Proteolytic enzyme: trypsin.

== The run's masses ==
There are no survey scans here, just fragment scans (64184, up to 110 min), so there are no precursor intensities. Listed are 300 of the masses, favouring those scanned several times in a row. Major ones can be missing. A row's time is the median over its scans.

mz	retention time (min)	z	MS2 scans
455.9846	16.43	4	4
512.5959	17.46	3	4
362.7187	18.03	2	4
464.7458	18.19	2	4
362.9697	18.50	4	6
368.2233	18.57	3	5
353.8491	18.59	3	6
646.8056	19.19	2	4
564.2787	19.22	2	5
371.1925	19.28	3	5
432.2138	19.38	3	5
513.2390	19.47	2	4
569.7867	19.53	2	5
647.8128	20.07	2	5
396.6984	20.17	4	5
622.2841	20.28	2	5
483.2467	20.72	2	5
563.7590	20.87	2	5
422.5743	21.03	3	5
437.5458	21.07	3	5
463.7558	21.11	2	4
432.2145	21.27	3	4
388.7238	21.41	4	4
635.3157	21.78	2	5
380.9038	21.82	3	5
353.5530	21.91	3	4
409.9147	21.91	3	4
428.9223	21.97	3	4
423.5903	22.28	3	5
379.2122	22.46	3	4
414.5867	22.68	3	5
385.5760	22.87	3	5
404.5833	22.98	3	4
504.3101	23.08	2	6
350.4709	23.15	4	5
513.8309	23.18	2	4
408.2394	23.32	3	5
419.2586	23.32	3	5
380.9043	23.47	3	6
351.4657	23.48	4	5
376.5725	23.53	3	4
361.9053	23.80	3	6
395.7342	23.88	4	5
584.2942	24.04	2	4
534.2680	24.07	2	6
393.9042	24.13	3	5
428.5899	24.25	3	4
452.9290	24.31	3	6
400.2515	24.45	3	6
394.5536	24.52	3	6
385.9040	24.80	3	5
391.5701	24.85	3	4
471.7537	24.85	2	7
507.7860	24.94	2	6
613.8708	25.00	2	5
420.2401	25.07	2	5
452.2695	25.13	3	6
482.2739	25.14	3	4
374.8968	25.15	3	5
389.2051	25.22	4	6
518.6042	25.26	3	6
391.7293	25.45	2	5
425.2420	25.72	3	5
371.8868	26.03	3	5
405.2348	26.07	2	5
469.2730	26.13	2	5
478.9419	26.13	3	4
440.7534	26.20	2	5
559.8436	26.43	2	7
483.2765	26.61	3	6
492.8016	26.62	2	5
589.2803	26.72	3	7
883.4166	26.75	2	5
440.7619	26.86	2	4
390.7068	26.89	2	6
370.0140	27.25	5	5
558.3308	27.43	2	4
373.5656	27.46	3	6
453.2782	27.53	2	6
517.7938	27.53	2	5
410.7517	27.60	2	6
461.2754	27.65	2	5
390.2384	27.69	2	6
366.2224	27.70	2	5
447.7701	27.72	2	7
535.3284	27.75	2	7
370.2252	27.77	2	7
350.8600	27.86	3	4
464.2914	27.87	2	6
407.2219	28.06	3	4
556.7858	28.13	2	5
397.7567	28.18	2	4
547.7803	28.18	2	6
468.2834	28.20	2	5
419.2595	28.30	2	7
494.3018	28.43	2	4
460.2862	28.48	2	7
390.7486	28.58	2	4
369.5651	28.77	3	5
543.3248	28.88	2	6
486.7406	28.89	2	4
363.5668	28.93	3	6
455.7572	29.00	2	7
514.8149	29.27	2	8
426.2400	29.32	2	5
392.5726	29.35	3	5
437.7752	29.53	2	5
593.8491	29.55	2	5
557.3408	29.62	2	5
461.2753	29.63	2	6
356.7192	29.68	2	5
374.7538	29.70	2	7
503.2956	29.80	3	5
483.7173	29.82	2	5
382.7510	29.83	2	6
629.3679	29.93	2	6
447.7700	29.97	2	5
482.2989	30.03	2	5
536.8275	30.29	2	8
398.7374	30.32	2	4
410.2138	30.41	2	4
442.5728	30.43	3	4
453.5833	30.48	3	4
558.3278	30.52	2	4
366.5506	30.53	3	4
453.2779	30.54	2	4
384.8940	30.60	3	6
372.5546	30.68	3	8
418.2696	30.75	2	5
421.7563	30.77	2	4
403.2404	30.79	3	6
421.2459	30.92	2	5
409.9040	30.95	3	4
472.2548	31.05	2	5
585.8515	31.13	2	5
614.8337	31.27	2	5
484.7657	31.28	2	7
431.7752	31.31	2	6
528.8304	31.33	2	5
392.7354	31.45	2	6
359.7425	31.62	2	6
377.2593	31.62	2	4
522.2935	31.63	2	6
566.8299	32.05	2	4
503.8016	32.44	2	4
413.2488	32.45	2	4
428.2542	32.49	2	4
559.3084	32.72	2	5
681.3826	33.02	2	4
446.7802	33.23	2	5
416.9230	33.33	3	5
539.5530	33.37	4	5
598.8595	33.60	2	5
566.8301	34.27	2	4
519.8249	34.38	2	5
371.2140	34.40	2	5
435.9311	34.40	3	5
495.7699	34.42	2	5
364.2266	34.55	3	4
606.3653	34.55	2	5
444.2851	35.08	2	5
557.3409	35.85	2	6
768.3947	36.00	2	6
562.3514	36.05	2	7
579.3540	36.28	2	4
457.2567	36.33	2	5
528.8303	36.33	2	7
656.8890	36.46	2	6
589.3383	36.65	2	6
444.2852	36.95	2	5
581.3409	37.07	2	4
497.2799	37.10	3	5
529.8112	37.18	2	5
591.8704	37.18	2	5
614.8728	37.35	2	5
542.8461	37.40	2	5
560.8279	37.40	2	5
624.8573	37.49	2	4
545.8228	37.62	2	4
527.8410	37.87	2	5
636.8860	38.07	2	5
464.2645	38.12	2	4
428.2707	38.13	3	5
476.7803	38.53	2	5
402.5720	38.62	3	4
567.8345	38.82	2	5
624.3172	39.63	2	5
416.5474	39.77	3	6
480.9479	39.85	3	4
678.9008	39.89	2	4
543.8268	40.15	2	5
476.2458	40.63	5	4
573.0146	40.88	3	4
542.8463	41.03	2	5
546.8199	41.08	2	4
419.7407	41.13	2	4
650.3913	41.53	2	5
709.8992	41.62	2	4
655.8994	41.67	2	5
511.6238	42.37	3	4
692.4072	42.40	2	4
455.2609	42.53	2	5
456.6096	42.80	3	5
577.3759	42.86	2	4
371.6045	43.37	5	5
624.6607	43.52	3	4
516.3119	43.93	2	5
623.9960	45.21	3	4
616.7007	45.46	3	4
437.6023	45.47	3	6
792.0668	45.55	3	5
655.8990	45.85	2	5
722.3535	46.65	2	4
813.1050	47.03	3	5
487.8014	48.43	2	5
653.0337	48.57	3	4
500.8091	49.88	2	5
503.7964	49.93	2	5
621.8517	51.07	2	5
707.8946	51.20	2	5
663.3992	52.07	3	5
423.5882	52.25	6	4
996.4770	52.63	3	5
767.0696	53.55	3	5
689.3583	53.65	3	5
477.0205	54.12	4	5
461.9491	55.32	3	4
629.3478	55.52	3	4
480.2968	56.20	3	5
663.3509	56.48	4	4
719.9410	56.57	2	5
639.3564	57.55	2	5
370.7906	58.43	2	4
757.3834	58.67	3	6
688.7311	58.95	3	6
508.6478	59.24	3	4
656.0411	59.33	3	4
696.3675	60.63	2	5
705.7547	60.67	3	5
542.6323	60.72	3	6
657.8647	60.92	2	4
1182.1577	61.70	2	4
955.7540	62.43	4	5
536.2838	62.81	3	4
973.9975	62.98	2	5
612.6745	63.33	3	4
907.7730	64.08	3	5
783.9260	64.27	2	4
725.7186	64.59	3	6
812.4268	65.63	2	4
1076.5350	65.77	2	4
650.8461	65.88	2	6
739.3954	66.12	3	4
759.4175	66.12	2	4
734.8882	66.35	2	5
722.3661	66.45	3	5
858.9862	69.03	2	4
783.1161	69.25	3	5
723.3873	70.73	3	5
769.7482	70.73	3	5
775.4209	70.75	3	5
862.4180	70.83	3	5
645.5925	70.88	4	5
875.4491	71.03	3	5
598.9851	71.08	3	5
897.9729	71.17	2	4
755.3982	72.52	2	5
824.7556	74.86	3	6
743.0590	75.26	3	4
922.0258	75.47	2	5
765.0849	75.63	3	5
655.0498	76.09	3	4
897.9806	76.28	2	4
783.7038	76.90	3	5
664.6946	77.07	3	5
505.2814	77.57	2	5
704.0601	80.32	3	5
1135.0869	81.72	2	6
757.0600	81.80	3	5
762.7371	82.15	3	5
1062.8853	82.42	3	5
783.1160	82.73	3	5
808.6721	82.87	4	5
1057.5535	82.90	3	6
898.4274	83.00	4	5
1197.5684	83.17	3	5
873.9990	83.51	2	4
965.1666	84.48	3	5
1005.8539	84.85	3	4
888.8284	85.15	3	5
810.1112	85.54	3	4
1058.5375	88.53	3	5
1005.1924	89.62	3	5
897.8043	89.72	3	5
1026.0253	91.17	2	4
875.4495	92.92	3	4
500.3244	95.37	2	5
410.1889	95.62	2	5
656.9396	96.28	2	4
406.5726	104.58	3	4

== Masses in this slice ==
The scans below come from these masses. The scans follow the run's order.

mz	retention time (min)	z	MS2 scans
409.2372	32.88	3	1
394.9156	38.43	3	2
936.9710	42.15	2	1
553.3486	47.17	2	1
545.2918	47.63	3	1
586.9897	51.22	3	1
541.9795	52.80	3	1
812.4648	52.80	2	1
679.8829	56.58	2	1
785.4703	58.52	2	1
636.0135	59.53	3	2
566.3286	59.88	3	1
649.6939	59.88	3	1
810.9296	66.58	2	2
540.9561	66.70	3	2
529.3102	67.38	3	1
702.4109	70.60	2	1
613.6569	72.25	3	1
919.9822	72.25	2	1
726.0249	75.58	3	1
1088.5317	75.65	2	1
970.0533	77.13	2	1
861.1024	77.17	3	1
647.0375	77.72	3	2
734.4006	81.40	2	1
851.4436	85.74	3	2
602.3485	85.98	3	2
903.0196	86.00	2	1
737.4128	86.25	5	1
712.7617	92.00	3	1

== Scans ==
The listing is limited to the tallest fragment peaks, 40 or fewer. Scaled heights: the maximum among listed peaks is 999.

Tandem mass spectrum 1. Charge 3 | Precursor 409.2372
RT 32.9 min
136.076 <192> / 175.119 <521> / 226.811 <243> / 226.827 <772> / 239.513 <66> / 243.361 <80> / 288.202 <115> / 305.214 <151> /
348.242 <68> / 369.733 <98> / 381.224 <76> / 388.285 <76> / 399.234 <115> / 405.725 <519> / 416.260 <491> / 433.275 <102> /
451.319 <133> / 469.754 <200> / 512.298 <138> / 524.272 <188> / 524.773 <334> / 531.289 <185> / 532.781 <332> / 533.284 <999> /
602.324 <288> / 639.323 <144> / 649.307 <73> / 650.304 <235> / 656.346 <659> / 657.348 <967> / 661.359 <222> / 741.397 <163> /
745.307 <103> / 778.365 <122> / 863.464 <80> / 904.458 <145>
Ion assignments: 175.119: y1; 288.202: y2; 416.260: y3; 531.289: y4; 602.324: y5; 405.725: b4(2+); 469.754: b5(2+); 399.234: y3-NH3; 741.397: y6-NH3; 136.076: immonium Y; 305.214: cleaved tag
Proposed sequence: (+304.21)-YRADQIR
Probability: 95%

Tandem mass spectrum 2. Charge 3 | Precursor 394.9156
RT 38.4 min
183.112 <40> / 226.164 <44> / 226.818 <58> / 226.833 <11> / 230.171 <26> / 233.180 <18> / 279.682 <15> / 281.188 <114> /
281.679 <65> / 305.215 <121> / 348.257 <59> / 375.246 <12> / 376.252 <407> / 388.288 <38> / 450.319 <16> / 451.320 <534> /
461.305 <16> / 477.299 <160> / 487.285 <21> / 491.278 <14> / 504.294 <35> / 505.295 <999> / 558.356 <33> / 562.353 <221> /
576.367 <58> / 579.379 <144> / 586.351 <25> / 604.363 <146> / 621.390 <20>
Ion assignments: no ion series assigned
Proposed sequence: unassigned

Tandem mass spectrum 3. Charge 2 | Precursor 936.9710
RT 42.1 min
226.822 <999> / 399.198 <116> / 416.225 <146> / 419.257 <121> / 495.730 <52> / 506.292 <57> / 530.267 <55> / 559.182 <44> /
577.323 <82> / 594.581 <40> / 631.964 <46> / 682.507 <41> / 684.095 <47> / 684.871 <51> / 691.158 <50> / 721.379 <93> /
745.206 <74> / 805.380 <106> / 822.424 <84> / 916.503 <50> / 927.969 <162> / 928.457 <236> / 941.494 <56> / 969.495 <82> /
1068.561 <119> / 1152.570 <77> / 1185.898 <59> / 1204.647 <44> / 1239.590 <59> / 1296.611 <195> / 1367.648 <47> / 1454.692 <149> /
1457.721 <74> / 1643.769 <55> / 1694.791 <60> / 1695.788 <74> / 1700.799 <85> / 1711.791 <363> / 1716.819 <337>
Ion assignments: 416.225: y4; 530.267: y5; 805.380: y8; 1152.570: y11; 1239.590: y12; 1296.611: y13; 1367.648: y14; 1454.692: y15; 419.257: b1; 506.292: b2; 577.323: b3; 721.379: b5; 822.424: b6; 969.495: b7; 1068.561: b8; 1457.721: b12; 399.198: y4-NH3; 941.494: a7; 927.969: prec-H2O(2+); 928.457: prec-NH3(2+)
Proposed sequence: (+304.21)-NSAGSTFVSSTNPGSR
Probability: 99%

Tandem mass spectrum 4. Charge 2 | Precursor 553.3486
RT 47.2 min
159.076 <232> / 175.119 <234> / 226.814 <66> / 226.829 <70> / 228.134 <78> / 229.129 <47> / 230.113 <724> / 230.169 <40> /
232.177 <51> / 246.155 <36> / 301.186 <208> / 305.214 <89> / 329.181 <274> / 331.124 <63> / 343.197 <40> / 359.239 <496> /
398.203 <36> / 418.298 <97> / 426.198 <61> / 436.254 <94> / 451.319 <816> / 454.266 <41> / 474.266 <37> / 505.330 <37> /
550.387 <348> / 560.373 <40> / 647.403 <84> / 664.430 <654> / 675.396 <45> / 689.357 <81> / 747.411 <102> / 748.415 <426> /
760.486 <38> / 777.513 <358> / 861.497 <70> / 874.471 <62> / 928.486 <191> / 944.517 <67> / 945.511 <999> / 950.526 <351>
Ion assignments: 451.319: y1; 550.387: y2; 664.430: y3; 777.513: y4; 159.076: b2; 230.113: b3; 329.181: b4; 647.403: y3-NH3; 760.486: y4-NH3; 301.186: a4; 228.134: internal-IN; 305.214: cleaved tag
Proposed sequence: TGAVINVK(+304.21)
Probability: 99%

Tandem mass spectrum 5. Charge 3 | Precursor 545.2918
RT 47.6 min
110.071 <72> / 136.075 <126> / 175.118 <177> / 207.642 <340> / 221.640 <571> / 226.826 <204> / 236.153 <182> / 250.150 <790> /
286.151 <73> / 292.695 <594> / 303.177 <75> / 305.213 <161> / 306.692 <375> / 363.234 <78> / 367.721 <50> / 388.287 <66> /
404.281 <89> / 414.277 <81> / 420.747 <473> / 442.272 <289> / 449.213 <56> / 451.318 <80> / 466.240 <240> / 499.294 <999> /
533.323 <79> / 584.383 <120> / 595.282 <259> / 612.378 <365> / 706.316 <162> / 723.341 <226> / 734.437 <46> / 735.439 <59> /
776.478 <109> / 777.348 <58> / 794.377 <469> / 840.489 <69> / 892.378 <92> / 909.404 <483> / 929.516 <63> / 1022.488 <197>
Ion assignments: 175.118: y1; 303.177: y2; 466.240: y3; 595.282: y4; 723.341: y5; 794.377: y6; 909.404: y7; 1022.488: y8; 442.272: b1; 221.640: b1(2+); 499.294: b2; 250.150: b2(2+); 612.378: b3; 306.692: b3(2+); 363.234: b4(2+); 840.489: b5; 420.747: b5(2+); 286.151: y2-NH3; 449.213: y3-NH3; 706.316: y5-NH3; 777.348: y6-NH3; 892.378: y7-NH3; 414.277: a1; 584.383: a3; 110.071: immonium H; 136.075: immonium Y; 305.213: cleaved tag
Proposed sequence: (+304.21)-HGLLDAQEYQR
Probability: 99%

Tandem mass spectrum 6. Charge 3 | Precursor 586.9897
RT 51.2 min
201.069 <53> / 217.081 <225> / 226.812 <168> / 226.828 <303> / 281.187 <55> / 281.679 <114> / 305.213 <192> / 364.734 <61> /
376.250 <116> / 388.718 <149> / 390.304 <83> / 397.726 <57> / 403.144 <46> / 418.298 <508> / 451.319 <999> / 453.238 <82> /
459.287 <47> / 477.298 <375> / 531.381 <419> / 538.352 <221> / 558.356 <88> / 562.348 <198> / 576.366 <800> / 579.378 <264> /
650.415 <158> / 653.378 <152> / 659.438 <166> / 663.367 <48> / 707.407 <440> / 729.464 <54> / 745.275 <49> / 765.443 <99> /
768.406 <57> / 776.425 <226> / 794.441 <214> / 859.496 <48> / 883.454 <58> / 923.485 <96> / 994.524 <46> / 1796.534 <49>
Ion assignments: 451.319: y1; 579.378: y2; 650.415: y3; 765.443: y4; 376.250: b1; 477.298: b2; 576.366: b3; 707.407: b4; 794.441: b5; 923.485: b6; 994.524: b7; 562.348: y2-NH3; 281.679: y2-NH3(2+); 459.287: b2-H2O; 558.356: b3-H2O; 776.425: b5-H2O; 217.081: internal-SE; 403.144: internal-SEAD; 305.213: cleaved tag
Proposed sequence: (+304.21)-ATVMSEADAQK(+304.21)
Probability: 99%

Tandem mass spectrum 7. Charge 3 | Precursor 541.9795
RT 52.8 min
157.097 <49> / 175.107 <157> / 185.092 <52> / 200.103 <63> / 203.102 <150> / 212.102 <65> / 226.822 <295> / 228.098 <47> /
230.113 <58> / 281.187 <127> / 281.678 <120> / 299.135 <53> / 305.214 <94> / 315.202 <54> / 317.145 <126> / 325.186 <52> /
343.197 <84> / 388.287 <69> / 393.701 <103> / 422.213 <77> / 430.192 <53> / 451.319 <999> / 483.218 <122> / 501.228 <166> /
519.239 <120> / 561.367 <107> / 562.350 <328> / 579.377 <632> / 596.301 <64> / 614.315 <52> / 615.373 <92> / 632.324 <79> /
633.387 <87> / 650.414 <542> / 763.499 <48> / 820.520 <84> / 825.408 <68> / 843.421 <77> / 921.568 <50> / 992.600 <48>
Ion assignments: 451.319: y1; 579.377: y2; 650.414: y3; 763.499: y4; 820.520: y5; 921.568: y6; 992.600: y7; 203.102: b2; 519.239: b6; 632.324: b7; 561.367: y2-H2O; 562.350: y2-NH3; 281.678: y2-NH3(2+); 633.387: y3-NH3; 615.373: y10-H2O(2+); 185.092: b2-H2O; 430.192: b5-H2O; 501.228: b6-H2O; 614.315: b7-H2O; 843.421: b10-H2O; 175.107: a2; 200.103: internal-AQ; 212.102: internal-SAA-H2O; 230.113: internal-SAA; 317.145: internal-SSAA; 343.197: internal-SAAI; 305.214: cleaved tag
Proposed sequence: TTSSAAIATGLAQK(+304.21)
Probability: 99%

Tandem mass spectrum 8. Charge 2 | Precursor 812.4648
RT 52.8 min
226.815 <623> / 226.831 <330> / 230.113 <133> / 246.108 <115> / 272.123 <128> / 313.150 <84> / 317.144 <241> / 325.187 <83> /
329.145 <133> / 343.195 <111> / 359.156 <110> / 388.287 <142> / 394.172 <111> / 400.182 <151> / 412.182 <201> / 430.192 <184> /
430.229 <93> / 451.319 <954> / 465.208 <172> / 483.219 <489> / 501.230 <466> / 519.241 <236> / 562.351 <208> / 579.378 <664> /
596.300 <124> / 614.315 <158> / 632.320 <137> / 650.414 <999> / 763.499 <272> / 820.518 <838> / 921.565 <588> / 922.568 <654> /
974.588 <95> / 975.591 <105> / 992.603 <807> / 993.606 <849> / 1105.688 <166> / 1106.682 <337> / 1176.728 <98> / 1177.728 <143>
The same neutral mass as scan 7, at another charge and at about the same time. The peaks in common include scan 7's b7, y1, y2, y3, y4, y5, y6 and y7.
Ion assignments: 451.319: y1; 579.378: y2; 650.414: y3; 763.499: y4; 820.518: y5; 921.565: y6; 992.603: y7; 1105.688: y8; 1176.728: y9; 519.241: b6; 632.320: b7; 562.351: y2-NH3; 974.588: y7-H2O; 272.123: b3-H2O; 359.156: b4-H2O; 430.192: b5-H2O; 501.230: b6-H2O; 614.315: b7-H2O; 230.113: internal-SAA; 246.108: internal-SSA; 317.144: internal-SSAA; 343.195: internal-SAAI; 922.568: y6 13C; 975.591: y7-H2O 13C; 993.606: y7 13C
Proposed sequence: TTSSAAIATGLAQK(+304.21)
Probability: 99%

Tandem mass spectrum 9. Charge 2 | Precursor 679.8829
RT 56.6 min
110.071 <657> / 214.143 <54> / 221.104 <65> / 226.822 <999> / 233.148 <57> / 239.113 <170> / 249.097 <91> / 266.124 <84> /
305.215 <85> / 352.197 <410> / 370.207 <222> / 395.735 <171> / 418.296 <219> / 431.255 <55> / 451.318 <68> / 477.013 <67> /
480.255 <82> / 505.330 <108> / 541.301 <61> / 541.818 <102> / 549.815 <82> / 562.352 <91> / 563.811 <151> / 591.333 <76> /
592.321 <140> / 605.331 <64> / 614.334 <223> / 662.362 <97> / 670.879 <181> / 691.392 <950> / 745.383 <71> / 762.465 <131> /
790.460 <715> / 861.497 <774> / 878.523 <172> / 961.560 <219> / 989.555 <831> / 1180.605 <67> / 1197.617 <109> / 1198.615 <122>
Ion assignments: 233.148: y2; 370.207: y3; 418.296: b1; 505.330: b2; 562.352: b3; 691.392: b4; 790.460: b5; 861.497: b6; 989.555: b7; 563.811: b8(2+); 614.334: b9(2+); 352.197: y3-H2O; 480.255: y4-H2O; 605.331: b9-H2O(2+); 762.465: a5; 961.560: a7; 670.879: prec-H2O(2+); 221.104: internal-HT-H2O; 239.113: internal-HT; 266.124: internal-QH; 110.071: immonium H; 305.215: cleaved tag
Proposed sequence: (+304.21)-LSGEVAQHTL
Probability: 99%

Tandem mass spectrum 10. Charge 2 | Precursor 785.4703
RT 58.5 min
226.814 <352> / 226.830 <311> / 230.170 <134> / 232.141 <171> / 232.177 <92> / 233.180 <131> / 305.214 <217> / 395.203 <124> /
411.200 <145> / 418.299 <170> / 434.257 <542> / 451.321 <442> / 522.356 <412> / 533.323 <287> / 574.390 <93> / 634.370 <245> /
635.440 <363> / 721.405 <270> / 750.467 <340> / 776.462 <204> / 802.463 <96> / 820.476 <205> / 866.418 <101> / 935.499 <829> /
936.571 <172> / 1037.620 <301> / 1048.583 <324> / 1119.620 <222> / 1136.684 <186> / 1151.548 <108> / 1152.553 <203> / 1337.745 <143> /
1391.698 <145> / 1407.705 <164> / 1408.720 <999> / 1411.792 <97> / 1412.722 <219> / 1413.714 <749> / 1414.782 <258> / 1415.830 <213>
Ion assignments: 451.321: y1; 522.356: y2; 635.440: y3; 750.467: y4; 936.571: y6; 1037.620: y7; 1136.684: y8; 434.257: b1; 533.323: b2; 634.370: b3; 721.405: b4; 820.476: b5; 935.499: b6; 1048.583: b7; 1119.620: b8; 802.463: b5-H2O; 776.462: prec-H2O(2+); 305.214: cleaved tag
Proposed sequence: (+304.21)-EVTSVDIAK(+304.21)
Probability: 99%

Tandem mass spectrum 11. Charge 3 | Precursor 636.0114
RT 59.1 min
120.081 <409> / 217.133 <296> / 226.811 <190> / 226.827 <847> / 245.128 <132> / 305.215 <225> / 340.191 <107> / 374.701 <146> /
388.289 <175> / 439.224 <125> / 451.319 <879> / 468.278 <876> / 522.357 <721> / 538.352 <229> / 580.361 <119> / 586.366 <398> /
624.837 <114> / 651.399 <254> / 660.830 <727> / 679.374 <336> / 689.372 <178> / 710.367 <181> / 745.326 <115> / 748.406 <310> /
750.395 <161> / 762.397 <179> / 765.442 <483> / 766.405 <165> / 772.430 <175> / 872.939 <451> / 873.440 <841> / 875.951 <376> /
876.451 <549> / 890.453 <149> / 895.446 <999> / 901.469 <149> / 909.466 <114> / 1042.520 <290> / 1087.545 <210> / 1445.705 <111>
Ion assignments: 451.319: y1; 522.357: y2; 651.399: y3; 765.442: y4; 468.278: b1; 679.374: b3; 766.405: b4; 895.446: b5; 1042.520: b6; 120.081: immonium F; 305.215: cleaved tag
Proposed sequence: (+304.21)-YPNSEFVNEAK(+304.21)
Probability: 99%

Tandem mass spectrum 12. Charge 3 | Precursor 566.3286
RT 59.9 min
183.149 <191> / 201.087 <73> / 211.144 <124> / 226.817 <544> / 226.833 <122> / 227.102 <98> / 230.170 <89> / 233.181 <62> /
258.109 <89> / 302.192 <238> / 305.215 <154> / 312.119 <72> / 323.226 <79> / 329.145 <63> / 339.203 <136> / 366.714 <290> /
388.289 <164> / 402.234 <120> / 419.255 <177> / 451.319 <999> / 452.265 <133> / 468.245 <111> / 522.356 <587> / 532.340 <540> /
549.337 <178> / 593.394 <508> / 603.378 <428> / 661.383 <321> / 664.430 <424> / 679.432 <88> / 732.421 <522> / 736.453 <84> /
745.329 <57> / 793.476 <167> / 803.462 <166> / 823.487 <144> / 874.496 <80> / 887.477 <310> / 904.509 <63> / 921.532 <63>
Ion assignments: 451.319: y1; 679.432: y3; 736.453: y4; 823.487: y5; 419.255: b1; 532.340: b2; 603.378: b3; 732.421: b4; 803.462: b5; 874.496: b6; 305.215: cleaved tag
Proposed sequence: (+304.21)-NIAEAASGIDK(+304.21)
Probability: 99%

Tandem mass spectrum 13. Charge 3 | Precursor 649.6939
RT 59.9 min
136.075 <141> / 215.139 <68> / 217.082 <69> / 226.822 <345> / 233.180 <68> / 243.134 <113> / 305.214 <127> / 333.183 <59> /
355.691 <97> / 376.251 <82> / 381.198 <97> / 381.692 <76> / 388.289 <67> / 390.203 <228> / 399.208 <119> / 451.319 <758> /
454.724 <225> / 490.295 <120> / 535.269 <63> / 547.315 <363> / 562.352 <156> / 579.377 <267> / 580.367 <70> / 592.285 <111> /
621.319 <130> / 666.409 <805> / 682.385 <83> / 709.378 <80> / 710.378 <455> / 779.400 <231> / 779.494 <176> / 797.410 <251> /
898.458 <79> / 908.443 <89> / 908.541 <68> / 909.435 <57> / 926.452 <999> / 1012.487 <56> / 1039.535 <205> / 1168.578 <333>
Ion assignments: 451.319: y1; 579.377: y2; 666.409: y3; 779.494: y4; 908.541: y5; 376.251: b1; 490.295: b2; 547.315: b3; 710.378: b4; 797.410: b5; 926.452: b6; 1039.535: b7; 1168.578: b8; 562.352: y2-NH3; 779.400: b5-H2O; 908.443: b6-H2O; 909.435: b6-NH3; 682.385: a4; 898.458: a6; 215.139: internal-EL-CO; 217.082: internal-SE; 243.134: internal-EL; 136.075: immonium Y; 305.214: cleaved tag
Proposed sequence: (+304.21)-ANGYSELEISQK(+304.21)
Probability: 99%

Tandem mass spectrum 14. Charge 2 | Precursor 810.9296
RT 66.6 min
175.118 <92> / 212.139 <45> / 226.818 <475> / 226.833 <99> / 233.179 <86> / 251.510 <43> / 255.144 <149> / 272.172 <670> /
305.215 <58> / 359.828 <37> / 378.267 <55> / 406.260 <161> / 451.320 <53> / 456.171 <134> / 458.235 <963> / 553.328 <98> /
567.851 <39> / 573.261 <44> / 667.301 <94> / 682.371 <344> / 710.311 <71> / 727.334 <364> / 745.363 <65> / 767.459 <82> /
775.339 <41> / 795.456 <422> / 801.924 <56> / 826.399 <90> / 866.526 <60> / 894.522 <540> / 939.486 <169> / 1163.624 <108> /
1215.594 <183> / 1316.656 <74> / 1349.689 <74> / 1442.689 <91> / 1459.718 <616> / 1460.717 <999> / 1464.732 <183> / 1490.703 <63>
Ion assignments: 175.118: y1; 272.172: y2; 458.235: y4; 573.261: y5; 727.334: y7; 826.399: y8; 939.486: y9; 1215.594: y11; 406.260: b1; 553.328: b2; 682.371: b3; 795.456: b4; 894.522: b5; 1163.624: b8; 1349.689: b10; 255.144: y2-NH3; 710.311: y7-NH3; 378.267: a1; 767.459: a4; 866.526: a5; 801.924: prec-H2O(2+); 456.171: internal-PGDGE; 305.215: cleaved tag
Proposed sequence: (+304.21)-TFELVPGDGEPR
Probability: 99%

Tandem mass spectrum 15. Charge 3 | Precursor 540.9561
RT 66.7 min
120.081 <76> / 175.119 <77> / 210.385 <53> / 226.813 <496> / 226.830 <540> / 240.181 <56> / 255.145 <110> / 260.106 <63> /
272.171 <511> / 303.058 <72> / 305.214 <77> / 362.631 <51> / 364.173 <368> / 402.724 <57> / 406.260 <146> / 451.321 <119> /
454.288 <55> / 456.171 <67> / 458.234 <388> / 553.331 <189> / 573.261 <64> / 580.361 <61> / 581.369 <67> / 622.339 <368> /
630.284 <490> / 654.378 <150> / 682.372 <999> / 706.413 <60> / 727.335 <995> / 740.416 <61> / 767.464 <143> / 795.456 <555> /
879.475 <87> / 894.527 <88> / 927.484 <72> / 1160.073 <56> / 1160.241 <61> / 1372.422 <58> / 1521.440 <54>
The same neutral mass as scan 14, at another charge and at about the same time. Shared peaks include scan 14's b3, b4, b5, y1, y2, y4, y5 and y7.
Ion assignments: 175.119: y1; 272.171: y2; 458.234: y4; 573.261: y5; 630.284: y6; 727.335: y7; 364.173: y7(2+); 406.260: b1; 553.331: b2; 682.372: b3; 795.456: b4; 894.527: b5; 255.145: y2-NH3; 654.378: a3; 767.464: a4; 456.171: internal-PGDGE; 120.081: immonium F; 305.214: cleaved tag
Proposed sequence: (+304.21)-TFELVPGDGEPR
Probability: 99%

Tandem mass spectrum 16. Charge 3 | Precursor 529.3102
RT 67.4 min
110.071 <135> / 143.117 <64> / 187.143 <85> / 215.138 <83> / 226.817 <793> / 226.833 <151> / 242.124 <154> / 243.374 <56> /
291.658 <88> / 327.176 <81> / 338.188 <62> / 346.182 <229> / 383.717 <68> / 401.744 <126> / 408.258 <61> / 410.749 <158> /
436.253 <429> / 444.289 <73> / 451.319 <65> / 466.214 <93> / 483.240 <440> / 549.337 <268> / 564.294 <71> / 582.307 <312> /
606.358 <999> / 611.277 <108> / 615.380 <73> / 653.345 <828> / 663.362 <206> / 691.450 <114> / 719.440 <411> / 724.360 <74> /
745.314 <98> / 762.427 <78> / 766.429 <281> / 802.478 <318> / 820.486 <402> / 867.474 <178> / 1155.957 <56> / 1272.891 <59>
Ion assignments: 346.182: y3; 483.240: y4; 242.124: y4(2+); 582.307: y5; 291.658: y5(2+); 653.345: y6; 327.176: y6(2+); 766.429: y7; 383.717: y7(2+); 867.474: y8; 436.253: b1; 549.337: b2; 606.358: b3; 719.440: b4; 820.486: b5; 466.214: y4-NH3; 802.478: b5-H2O; 408.258: a1; 691.450: a4; 187.143: internal-LT-CO; 215.138: internal-LT; 110.071: immonium H
Proposed sequence: (+304.21)-MIGLTIAVHNGR
Probability: 99%

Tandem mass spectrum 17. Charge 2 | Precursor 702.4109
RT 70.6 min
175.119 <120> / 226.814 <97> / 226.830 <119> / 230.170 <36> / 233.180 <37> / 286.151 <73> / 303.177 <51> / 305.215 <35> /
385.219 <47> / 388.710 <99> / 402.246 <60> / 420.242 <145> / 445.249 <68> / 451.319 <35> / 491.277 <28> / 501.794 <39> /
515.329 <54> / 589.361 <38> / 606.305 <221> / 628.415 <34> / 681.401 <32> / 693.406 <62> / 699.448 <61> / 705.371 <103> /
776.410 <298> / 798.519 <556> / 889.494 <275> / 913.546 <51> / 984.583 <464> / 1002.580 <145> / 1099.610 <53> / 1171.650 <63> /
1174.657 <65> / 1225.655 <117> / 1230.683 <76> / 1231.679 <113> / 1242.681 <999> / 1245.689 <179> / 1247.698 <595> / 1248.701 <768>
Ion assignments: 175.119: y1; 303.177: y3; 402.246: y4; 515.329: y5; 628.415: y6; 699.448: y7; 798.519: y8; 913.546: y9; 984.583: y10; 420.242: b1; 491.277: b2; 606.305: b3; 705.371: b4; 776.410: b5; 889.494: b6; 1002.580: b7; 286.151: y3-NH3; 385.219: y4-NH3; 693.406: prec-H2O(2+); 305.215: cleaved tag
Proposed sequence: (+304.21)-DADVALLVGAR
Probability: 99%

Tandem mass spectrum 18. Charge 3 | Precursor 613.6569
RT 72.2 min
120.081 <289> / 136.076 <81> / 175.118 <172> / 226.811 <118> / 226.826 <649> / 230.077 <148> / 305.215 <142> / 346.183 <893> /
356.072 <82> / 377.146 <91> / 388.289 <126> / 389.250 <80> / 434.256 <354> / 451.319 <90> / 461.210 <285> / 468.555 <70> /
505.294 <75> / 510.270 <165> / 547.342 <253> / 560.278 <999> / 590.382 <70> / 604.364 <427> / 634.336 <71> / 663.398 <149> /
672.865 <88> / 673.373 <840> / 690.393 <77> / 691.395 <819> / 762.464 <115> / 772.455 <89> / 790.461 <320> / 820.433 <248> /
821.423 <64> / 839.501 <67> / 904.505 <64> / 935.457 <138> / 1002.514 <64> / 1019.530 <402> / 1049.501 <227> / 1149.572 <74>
Ion assignments: 175.118: y1; 346.183: y3; 461.210: y4; 560.278: y5; 820.433: y7; 935.457: y8; 1049.501: y9; 434.256: b1; 547.342: b2; 604.364: b3; 691.395: b4; 790.461: b5; 904.505: b6; 1019.530: b7; 772.455: b5-H2O; 1002.514: b7-NH3; 1149.572: b8-NH3; 663.398: a4; 762.464: a5; 230.077: internal-ND; 377.146: internal-NDF; 120.081: immonium F; 305.215: cleaved tag
Proposed sequence: (+304.21)-ELGSVNDFIVDGNR
Probability: 99%

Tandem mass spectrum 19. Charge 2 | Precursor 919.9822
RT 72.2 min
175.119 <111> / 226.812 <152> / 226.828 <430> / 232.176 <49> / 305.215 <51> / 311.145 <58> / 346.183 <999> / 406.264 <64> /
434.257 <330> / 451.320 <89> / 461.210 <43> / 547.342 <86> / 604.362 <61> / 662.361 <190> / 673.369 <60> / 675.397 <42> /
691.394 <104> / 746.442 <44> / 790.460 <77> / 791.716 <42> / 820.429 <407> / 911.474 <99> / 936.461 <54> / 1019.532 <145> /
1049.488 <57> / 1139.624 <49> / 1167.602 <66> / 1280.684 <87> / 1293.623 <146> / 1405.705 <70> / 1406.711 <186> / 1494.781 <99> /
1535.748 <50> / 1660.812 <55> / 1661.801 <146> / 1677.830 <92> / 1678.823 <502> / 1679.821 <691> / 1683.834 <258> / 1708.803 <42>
The same neutral mass as scan 18, in a different charge state and at about the same time. Shared peaks include scan 18's b3, b4, b5, b7, y1, y3, y4 and y7.
Ion assignments: 175.119: y1; 346.183: y3; 461.210: y4; 820.429: y7; 1405.705: y13; 434.257: b1; 547.342: b2; 604.362: b3; 691.394: b4; 790.460: b5; 1019.532: b7; 406.264: a1; 911.474: prec-NH3(2+); 305.215: cleaved tag
Proposed sequence: (+304.21)-ELGSVNDFIVDGNR
Probability: 99%

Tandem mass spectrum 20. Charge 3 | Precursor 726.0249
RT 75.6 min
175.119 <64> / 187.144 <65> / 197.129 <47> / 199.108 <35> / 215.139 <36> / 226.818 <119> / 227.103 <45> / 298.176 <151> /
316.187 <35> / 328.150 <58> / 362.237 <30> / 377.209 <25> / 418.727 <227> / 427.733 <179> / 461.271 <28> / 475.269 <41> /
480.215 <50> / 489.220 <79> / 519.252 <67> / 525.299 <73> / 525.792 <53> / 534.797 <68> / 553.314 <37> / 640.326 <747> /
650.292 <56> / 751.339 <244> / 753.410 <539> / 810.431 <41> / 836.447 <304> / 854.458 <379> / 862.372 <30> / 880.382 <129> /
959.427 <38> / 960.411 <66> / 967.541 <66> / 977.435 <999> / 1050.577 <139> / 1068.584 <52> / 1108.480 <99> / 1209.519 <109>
Ion assignments: 175.119: y1; 519.252: y4; 650.292: y5; 751.339: y6; 880.382: y7; 977.435: y8; 489.220: y8(2+); 1108.480: y9; 1209.519: y10; 362.237: b1; 525.299: b2; 640.326: b3; 753.410: b4; 854.458: b5; 967.541: b6; 1068.584: b7; 862.372: y7-H2O; 959.427: y8-H2O; 960.411: y8-NH3; 480.215: y8-H2O(2+); 836.447: b5-H2O; 1050.577: b7-H2O; 187.144: internal-IT-CO; 197.129: internal-IT-H2O; 199.108: internal-PE-CO; 215.139: internal-IT; 227.103: internal-PE; 298.176: internal-TLT-H2O; 316.187: internal-TLT; 328.150: internal-PET
Proposed sequence: (+304.21)-GYDITLTMPETMSQER
Probability: 99%

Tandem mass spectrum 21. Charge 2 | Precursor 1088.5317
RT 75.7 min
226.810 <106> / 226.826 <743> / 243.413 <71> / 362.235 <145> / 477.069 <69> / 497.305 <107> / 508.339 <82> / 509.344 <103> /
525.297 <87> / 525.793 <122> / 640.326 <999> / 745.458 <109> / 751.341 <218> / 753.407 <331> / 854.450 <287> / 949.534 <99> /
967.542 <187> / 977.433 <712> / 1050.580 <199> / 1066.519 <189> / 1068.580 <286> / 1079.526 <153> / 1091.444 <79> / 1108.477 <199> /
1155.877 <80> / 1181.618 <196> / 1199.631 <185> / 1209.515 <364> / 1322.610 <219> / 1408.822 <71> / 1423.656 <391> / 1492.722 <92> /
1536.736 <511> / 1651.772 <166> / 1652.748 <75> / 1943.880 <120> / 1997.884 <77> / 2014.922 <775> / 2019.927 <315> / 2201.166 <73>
The same neutral mass as scan 20, at another charge and at about the same time. Shared peaks include scan 20's b4, b5, b6, b7, y6, y8, y9 and y10.
Ion assignments: 751.341: y6; 977.433: y8; 1108.477: y9; 1209.515: y10; 1322.610: y11; 1423.656: y12; 1536.736: y13; 1651.772: y14; 362.235: b1; 525.297: b2; 640.326: b3; 753.407: b4; 854.450: b5; 967.542: b6; 1068.580: b7; 1199.631: b8; 1091.444: y9-NH3; 949.534: b6-H2O; 1050.580: b7-H2O; 1181.618: b8-H2O; 497.305: a2; 1079.526: prec-H2O(2+)
Proposed sequence: (+304.21)-GYDITLTMPETMSQER
Probability: 99%

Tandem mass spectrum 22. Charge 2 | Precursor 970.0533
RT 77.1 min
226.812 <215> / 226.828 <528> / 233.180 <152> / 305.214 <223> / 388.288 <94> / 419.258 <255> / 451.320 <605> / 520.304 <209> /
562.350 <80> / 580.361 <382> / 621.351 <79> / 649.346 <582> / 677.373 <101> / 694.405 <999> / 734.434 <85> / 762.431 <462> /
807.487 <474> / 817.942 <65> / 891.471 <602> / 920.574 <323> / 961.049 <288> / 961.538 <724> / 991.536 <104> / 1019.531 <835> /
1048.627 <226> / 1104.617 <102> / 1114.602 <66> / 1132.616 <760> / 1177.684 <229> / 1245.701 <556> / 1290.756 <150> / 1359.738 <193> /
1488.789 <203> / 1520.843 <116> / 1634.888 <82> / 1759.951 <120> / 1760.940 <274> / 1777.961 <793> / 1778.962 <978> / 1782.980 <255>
Ion assignments: 451.320: y1; 580.361: y2; 694.405: y3; 807.487: y4; 920.574: y5; 1048.627: y6; 1177.684: y7; 1290.756: y8; 1520.843: y10; 419.258: b1; 520.304: b2; 649.346: b3; 762.431: b4; 891.471: b5; 1019.531: b6; 1132.616: b7; 1245.701: b8; 1359.738: b9; 1488.789: b10; 562.350: y2-H2O; 677.373: y3-NH3; 1114.602: b7-H2O; 621.351: a3; 734.434: a4; 991.536: a6; 1104.617: a7; 961.049: prec-H2O(2+); 961.538: prec-NH3(2+); 305.214: cleaved tag
Proposed sequence: (+304.21)-NTELEQLINEK(+304.21)
Probability: 99%

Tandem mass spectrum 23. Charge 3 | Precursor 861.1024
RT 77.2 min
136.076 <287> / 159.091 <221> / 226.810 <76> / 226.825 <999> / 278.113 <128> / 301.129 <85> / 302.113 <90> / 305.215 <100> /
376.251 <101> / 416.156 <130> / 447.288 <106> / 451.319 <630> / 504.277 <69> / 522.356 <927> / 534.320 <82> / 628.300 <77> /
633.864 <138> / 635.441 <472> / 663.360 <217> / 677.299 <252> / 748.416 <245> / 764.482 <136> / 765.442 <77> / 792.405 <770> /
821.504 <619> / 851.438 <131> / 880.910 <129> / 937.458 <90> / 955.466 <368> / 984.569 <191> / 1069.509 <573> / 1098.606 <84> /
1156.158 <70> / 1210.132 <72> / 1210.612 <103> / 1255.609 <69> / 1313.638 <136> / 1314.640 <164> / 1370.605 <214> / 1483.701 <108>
Ion assignments: 451.319: y1; 522.356: y2; 635.441: y3; 764.482: y4; 821.504: y5; 984.569: y6; 1098.606: y7; 376.251: b1; 447.288: b2; 534.320: b3; 663.360: b4; 792.405: b5; 955.466: b6; 1069.509: b7; 1370.605: b9; 1483.701: b10; 937.458: b6-H2O; 278.113: internal-YN; 301.129: internal-NW; 302.113: internal-WD; 416.156: internal-NWD; 136.076: immonium Y; 159.091: immonium W; 305.215: cleaved tag
Proposed sequence: (+304.21)-AASEEYNWDLNYGEIAK(+304.21)
Probability: 99%

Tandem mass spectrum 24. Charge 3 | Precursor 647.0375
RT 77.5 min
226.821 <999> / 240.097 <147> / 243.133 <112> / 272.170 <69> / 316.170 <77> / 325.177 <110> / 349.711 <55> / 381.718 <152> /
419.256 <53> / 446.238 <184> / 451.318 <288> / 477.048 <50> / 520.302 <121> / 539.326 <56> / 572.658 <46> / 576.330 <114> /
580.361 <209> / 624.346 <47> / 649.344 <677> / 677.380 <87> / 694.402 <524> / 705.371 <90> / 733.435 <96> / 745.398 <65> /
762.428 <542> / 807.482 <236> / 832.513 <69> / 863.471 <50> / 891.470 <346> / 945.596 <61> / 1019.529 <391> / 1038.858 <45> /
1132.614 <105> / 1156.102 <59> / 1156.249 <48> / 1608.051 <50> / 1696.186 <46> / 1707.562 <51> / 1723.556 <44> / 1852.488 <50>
Same neutral mass as scan 22, in a different charge state and at about the same time. The peaks in common include that scan's b4, b5, b6, b7, y1, y2, y3 and y4.
Ion assignments: 451.318: y1; 580.361: y2; 694.402: y3; 807.482: y4; 419.256: b1; 520.302: b2; 649.344: b3; 762.428: b4; 891.470: b5; 1019.529: b6; 1132.614: b7; 677.380: y3-NH3; 745.398: b4-NH3; 863.471: a5; 243.133: internal-EL
Proposed sequence: (+304.21)-NTELEQLINEK(+304.21)
Probability: 99%

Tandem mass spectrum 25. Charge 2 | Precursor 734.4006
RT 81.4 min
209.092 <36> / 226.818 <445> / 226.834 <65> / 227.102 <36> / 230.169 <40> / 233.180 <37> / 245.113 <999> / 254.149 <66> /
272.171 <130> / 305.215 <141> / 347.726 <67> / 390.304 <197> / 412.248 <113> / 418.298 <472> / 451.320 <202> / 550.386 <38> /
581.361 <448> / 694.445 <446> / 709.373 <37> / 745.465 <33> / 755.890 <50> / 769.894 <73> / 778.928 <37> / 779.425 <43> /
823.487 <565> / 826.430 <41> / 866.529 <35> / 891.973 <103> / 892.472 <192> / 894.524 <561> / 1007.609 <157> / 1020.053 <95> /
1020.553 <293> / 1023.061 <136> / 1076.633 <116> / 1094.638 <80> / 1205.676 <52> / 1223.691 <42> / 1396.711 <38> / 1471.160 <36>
Ion assignments: 245.113: y2; 418.298: b1; 581.361: b2; 694.445: b3; 823.487: b4; 894.524: b5; 1007.609: b6; 1094.638: b7; 1223.691: b8; 227.102: y2-H2O; 1076.633: b7-H2O; 1205.676: b8-H2O; 390.304: a1; 866.529: a5; 305.215: cleaved tag
Proposed sequence: (+304.21)-LYIEAISEPE
Probability: 99%

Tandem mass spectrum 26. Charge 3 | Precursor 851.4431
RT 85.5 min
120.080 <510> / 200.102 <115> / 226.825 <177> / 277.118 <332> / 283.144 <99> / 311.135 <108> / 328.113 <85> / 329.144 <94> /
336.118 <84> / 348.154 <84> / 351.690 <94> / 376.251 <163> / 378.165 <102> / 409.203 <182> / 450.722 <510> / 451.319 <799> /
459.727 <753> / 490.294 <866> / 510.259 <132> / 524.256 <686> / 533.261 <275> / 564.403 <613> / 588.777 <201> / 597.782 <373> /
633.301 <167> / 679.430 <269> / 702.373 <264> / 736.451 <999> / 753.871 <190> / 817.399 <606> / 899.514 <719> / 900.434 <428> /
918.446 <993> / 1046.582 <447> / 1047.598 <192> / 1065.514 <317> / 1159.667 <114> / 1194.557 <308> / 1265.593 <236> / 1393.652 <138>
Ion assignments: 451.319: y1; 564.403: y2; 679.430: y3; 736.451: y4; 899.514: y5; 1046.582: y6; 1159.667: y7; 376.251: b1; 490.294: b2; 702.373: b4; 817.399: b5; 918.446: b6; 1065.514: b7; 1194.557: b8; 1265.593: b9; 1393.652: b10; 900.434: b6-H2O; 200.102: internal-AQ; 277.118: internal-FE; 311.135: internal-EAQ-H2O; 328.113: internal-PDD; 329.144: internal-EAQ; 336.118: internal-YGD; 348.154: internal-FEA; 378.165: internal-TFE; 120.080: immonium F
Proposed sequence: (+304.21)-ANPDDTFEAQLFYGDLK(+304.21)
Probability: 99%

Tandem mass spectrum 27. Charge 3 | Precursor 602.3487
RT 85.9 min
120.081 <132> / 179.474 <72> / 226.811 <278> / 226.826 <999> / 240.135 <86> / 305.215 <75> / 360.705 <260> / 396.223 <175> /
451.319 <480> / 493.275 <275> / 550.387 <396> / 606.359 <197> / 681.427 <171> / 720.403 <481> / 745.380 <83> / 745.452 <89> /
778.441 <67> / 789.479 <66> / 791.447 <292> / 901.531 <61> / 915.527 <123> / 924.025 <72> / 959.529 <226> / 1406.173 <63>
Ion assignments: 451.319: y1; 550.387: y2; 681.427: y3; 915.527: y5; 493.275: b2; 606.359: b3; 720.403: b4; 959.529: b7-H2O; 120.081: immonium F; 305.215: cleaved tag
Proposed sequence: (+304.21)-GMINAVSFMVK(+304.21)
Probability: 99%

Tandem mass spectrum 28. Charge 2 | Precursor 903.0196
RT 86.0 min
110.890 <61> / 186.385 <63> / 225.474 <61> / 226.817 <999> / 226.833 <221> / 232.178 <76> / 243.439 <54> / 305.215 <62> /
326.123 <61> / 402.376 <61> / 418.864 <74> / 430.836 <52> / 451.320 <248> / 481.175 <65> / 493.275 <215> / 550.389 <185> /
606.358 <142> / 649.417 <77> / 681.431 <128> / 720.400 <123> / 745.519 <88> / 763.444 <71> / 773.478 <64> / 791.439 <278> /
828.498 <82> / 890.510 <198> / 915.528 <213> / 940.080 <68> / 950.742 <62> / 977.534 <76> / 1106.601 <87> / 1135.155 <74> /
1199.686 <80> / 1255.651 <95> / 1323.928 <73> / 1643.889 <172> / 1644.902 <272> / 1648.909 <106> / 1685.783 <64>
Same neutral mass as scan 27, in a different charge state and at about the same time. Shared peaks include that scan's b2, b3, b4, y1, y2, y3 and y5.
Ion assignments: 451.320: y1; 550.389: y2; 681.431: y3; 828.498: y4; 915.528: y5; 1199.686: y8; 493.275: b2; 606.358: b3; 720.400: b4; 791.439: b5; 890.510: b6; 977.534: b7; 1255.651: b9; 1106.601: b8-H2O; 763.444: a5; 305.215: cleaved tag
Proposed sequence: (+304.21)-GMINAVSFMVK(+304.21)
Probability: 99%

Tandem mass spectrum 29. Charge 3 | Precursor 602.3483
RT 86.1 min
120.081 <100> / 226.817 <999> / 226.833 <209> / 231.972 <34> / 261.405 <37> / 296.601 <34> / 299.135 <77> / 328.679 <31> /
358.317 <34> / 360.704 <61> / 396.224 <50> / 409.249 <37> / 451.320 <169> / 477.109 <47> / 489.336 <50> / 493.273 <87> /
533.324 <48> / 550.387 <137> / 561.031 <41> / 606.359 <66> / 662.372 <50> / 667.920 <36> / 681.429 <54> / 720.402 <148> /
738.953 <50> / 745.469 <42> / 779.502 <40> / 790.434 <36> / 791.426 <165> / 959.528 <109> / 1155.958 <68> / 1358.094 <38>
The same precursor as scan 27 and at about the same time. Shared peaks include that scan's b2, b3, b4, y1, y2 and y3.
Ion assignments: 451.320: y1; 550.387: y2; 681.429: y3; 493.273: b2; 606.359: b3; 720.402: b4; 959.528: b7-H2O; 120.081: immonium F
Proposed sequence: (+304.21)-GMINAVSFMVK(+304.21)
Probability: 99%

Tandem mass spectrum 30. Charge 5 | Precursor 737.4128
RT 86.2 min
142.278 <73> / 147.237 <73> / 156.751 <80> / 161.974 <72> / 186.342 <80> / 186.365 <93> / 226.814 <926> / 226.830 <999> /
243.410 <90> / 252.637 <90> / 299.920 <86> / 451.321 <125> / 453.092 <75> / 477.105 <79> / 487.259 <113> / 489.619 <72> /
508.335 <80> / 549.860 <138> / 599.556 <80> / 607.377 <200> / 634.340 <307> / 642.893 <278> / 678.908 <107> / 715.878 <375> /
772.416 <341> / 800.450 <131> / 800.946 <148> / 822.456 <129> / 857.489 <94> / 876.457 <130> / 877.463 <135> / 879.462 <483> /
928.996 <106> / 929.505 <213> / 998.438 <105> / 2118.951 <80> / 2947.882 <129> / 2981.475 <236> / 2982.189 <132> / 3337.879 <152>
Ion assignments: 451.321: y1; 508.335: y2; 549.860: y5(2+); 607.377: y6(2+); 642.893: y7(2+); 800.450: y10(2+); 634.340: b6(2+); 715.878: b7(2+); 772.416: b8(2+); 879.462: b10(2+); 928.996: b11(2+); 800.946: y10(2+) 13C; 929.505: b11(2+) 13C
Proposed sequence: (+304.21)-K(+304.21)DEDGNYLVDVILDEAAN(+0.98)K(+304.21)GTGK(+304.21) as its M+1 isotope
Probability: 90%

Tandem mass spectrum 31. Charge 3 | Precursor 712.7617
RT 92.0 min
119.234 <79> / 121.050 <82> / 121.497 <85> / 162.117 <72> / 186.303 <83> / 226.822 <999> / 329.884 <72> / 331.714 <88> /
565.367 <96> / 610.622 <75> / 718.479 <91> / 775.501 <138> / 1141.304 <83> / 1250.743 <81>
Ion assignments: 718.479: y4; 565.367: b2; 775.501: b4
Proposed sequence: (+304.21)-FLPLWDGTIAPAVK(+304.21)
Probability: 60%

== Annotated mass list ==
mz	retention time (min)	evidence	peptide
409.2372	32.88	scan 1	(+304.21)-YRADQIR
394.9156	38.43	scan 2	unassigned
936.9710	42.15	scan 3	(+304.21)-NSAGSTFVSSTNPGSR
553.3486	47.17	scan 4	TGAVINVK(+304.21)
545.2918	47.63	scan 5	(+304.21)-HGLLDAQEYQR
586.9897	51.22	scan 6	(+304.21)-ATVMSEADAQK(+304.21)
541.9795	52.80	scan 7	TTSSAAIATGLAQK(+304.21)
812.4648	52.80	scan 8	TTSSAAIATGLAQK(+304.21)
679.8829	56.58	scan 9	(+304.21)-LSGEVAQHTL
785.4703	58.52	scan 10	(+304.21)-EVTSVDIAK(+304.21)
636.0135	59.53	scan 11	(+304.21)-YPNSEFVNEAK(+304.21)
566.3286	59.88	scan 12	(+304.21)-NIAEAASGIDK(+304.21)
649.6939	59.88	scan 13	(+304.21)-ANGYSELEISQK(+304.21)
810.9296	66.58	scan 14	(+304.21)-TFELVPGDGEPR
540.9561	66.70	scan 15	(+304.21)-TFELVPGDGEPR
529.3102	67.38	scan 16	(+304.21)-MIGLTIAVHNGR
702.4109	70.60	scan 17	(+304.21)-DADVALLVGAR
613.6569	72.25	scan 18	(+304.21)-ELGSVNDFIVDGNR
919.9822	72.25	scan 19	(+304.21)-ELGSVNDFIVDGNR
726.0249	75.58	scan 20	(+304.21)-GYDITLTMPETMSQER
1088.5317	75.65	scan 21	(+304.21)-GYDITLTMPETMSQER
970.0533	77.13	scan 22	(+304.21)-NTELEQLINEK(+304.21)
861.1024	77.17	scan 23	(+304.21)-AASEEYNWDLNYGEIAK(+304.21)
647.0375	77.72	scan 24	(+304.21)-NTELEQLINEK(+304.21)
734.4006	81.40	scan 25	(+304.21)-LYIEAISEPE
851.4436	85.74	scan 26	(+304.21)-ANPDDTFEAQLFYGDLK(+304.21)
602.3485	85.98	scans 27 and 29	(+304.21)-GMINAVSFMVK(+304.21)
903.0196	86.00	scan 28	(+304.21)-GMINAVSFMVK(+304.21)
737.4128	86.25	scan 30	(+304.21)-K(+304.21)DEDGNYLVDVILDEAAN(+0.98)K(+304.21)GTGK(+304.21) as its M+1 isotope
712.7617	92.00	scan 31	(+304.21)-FLPLWDGTIAPAVK(+304.21) (uncertain)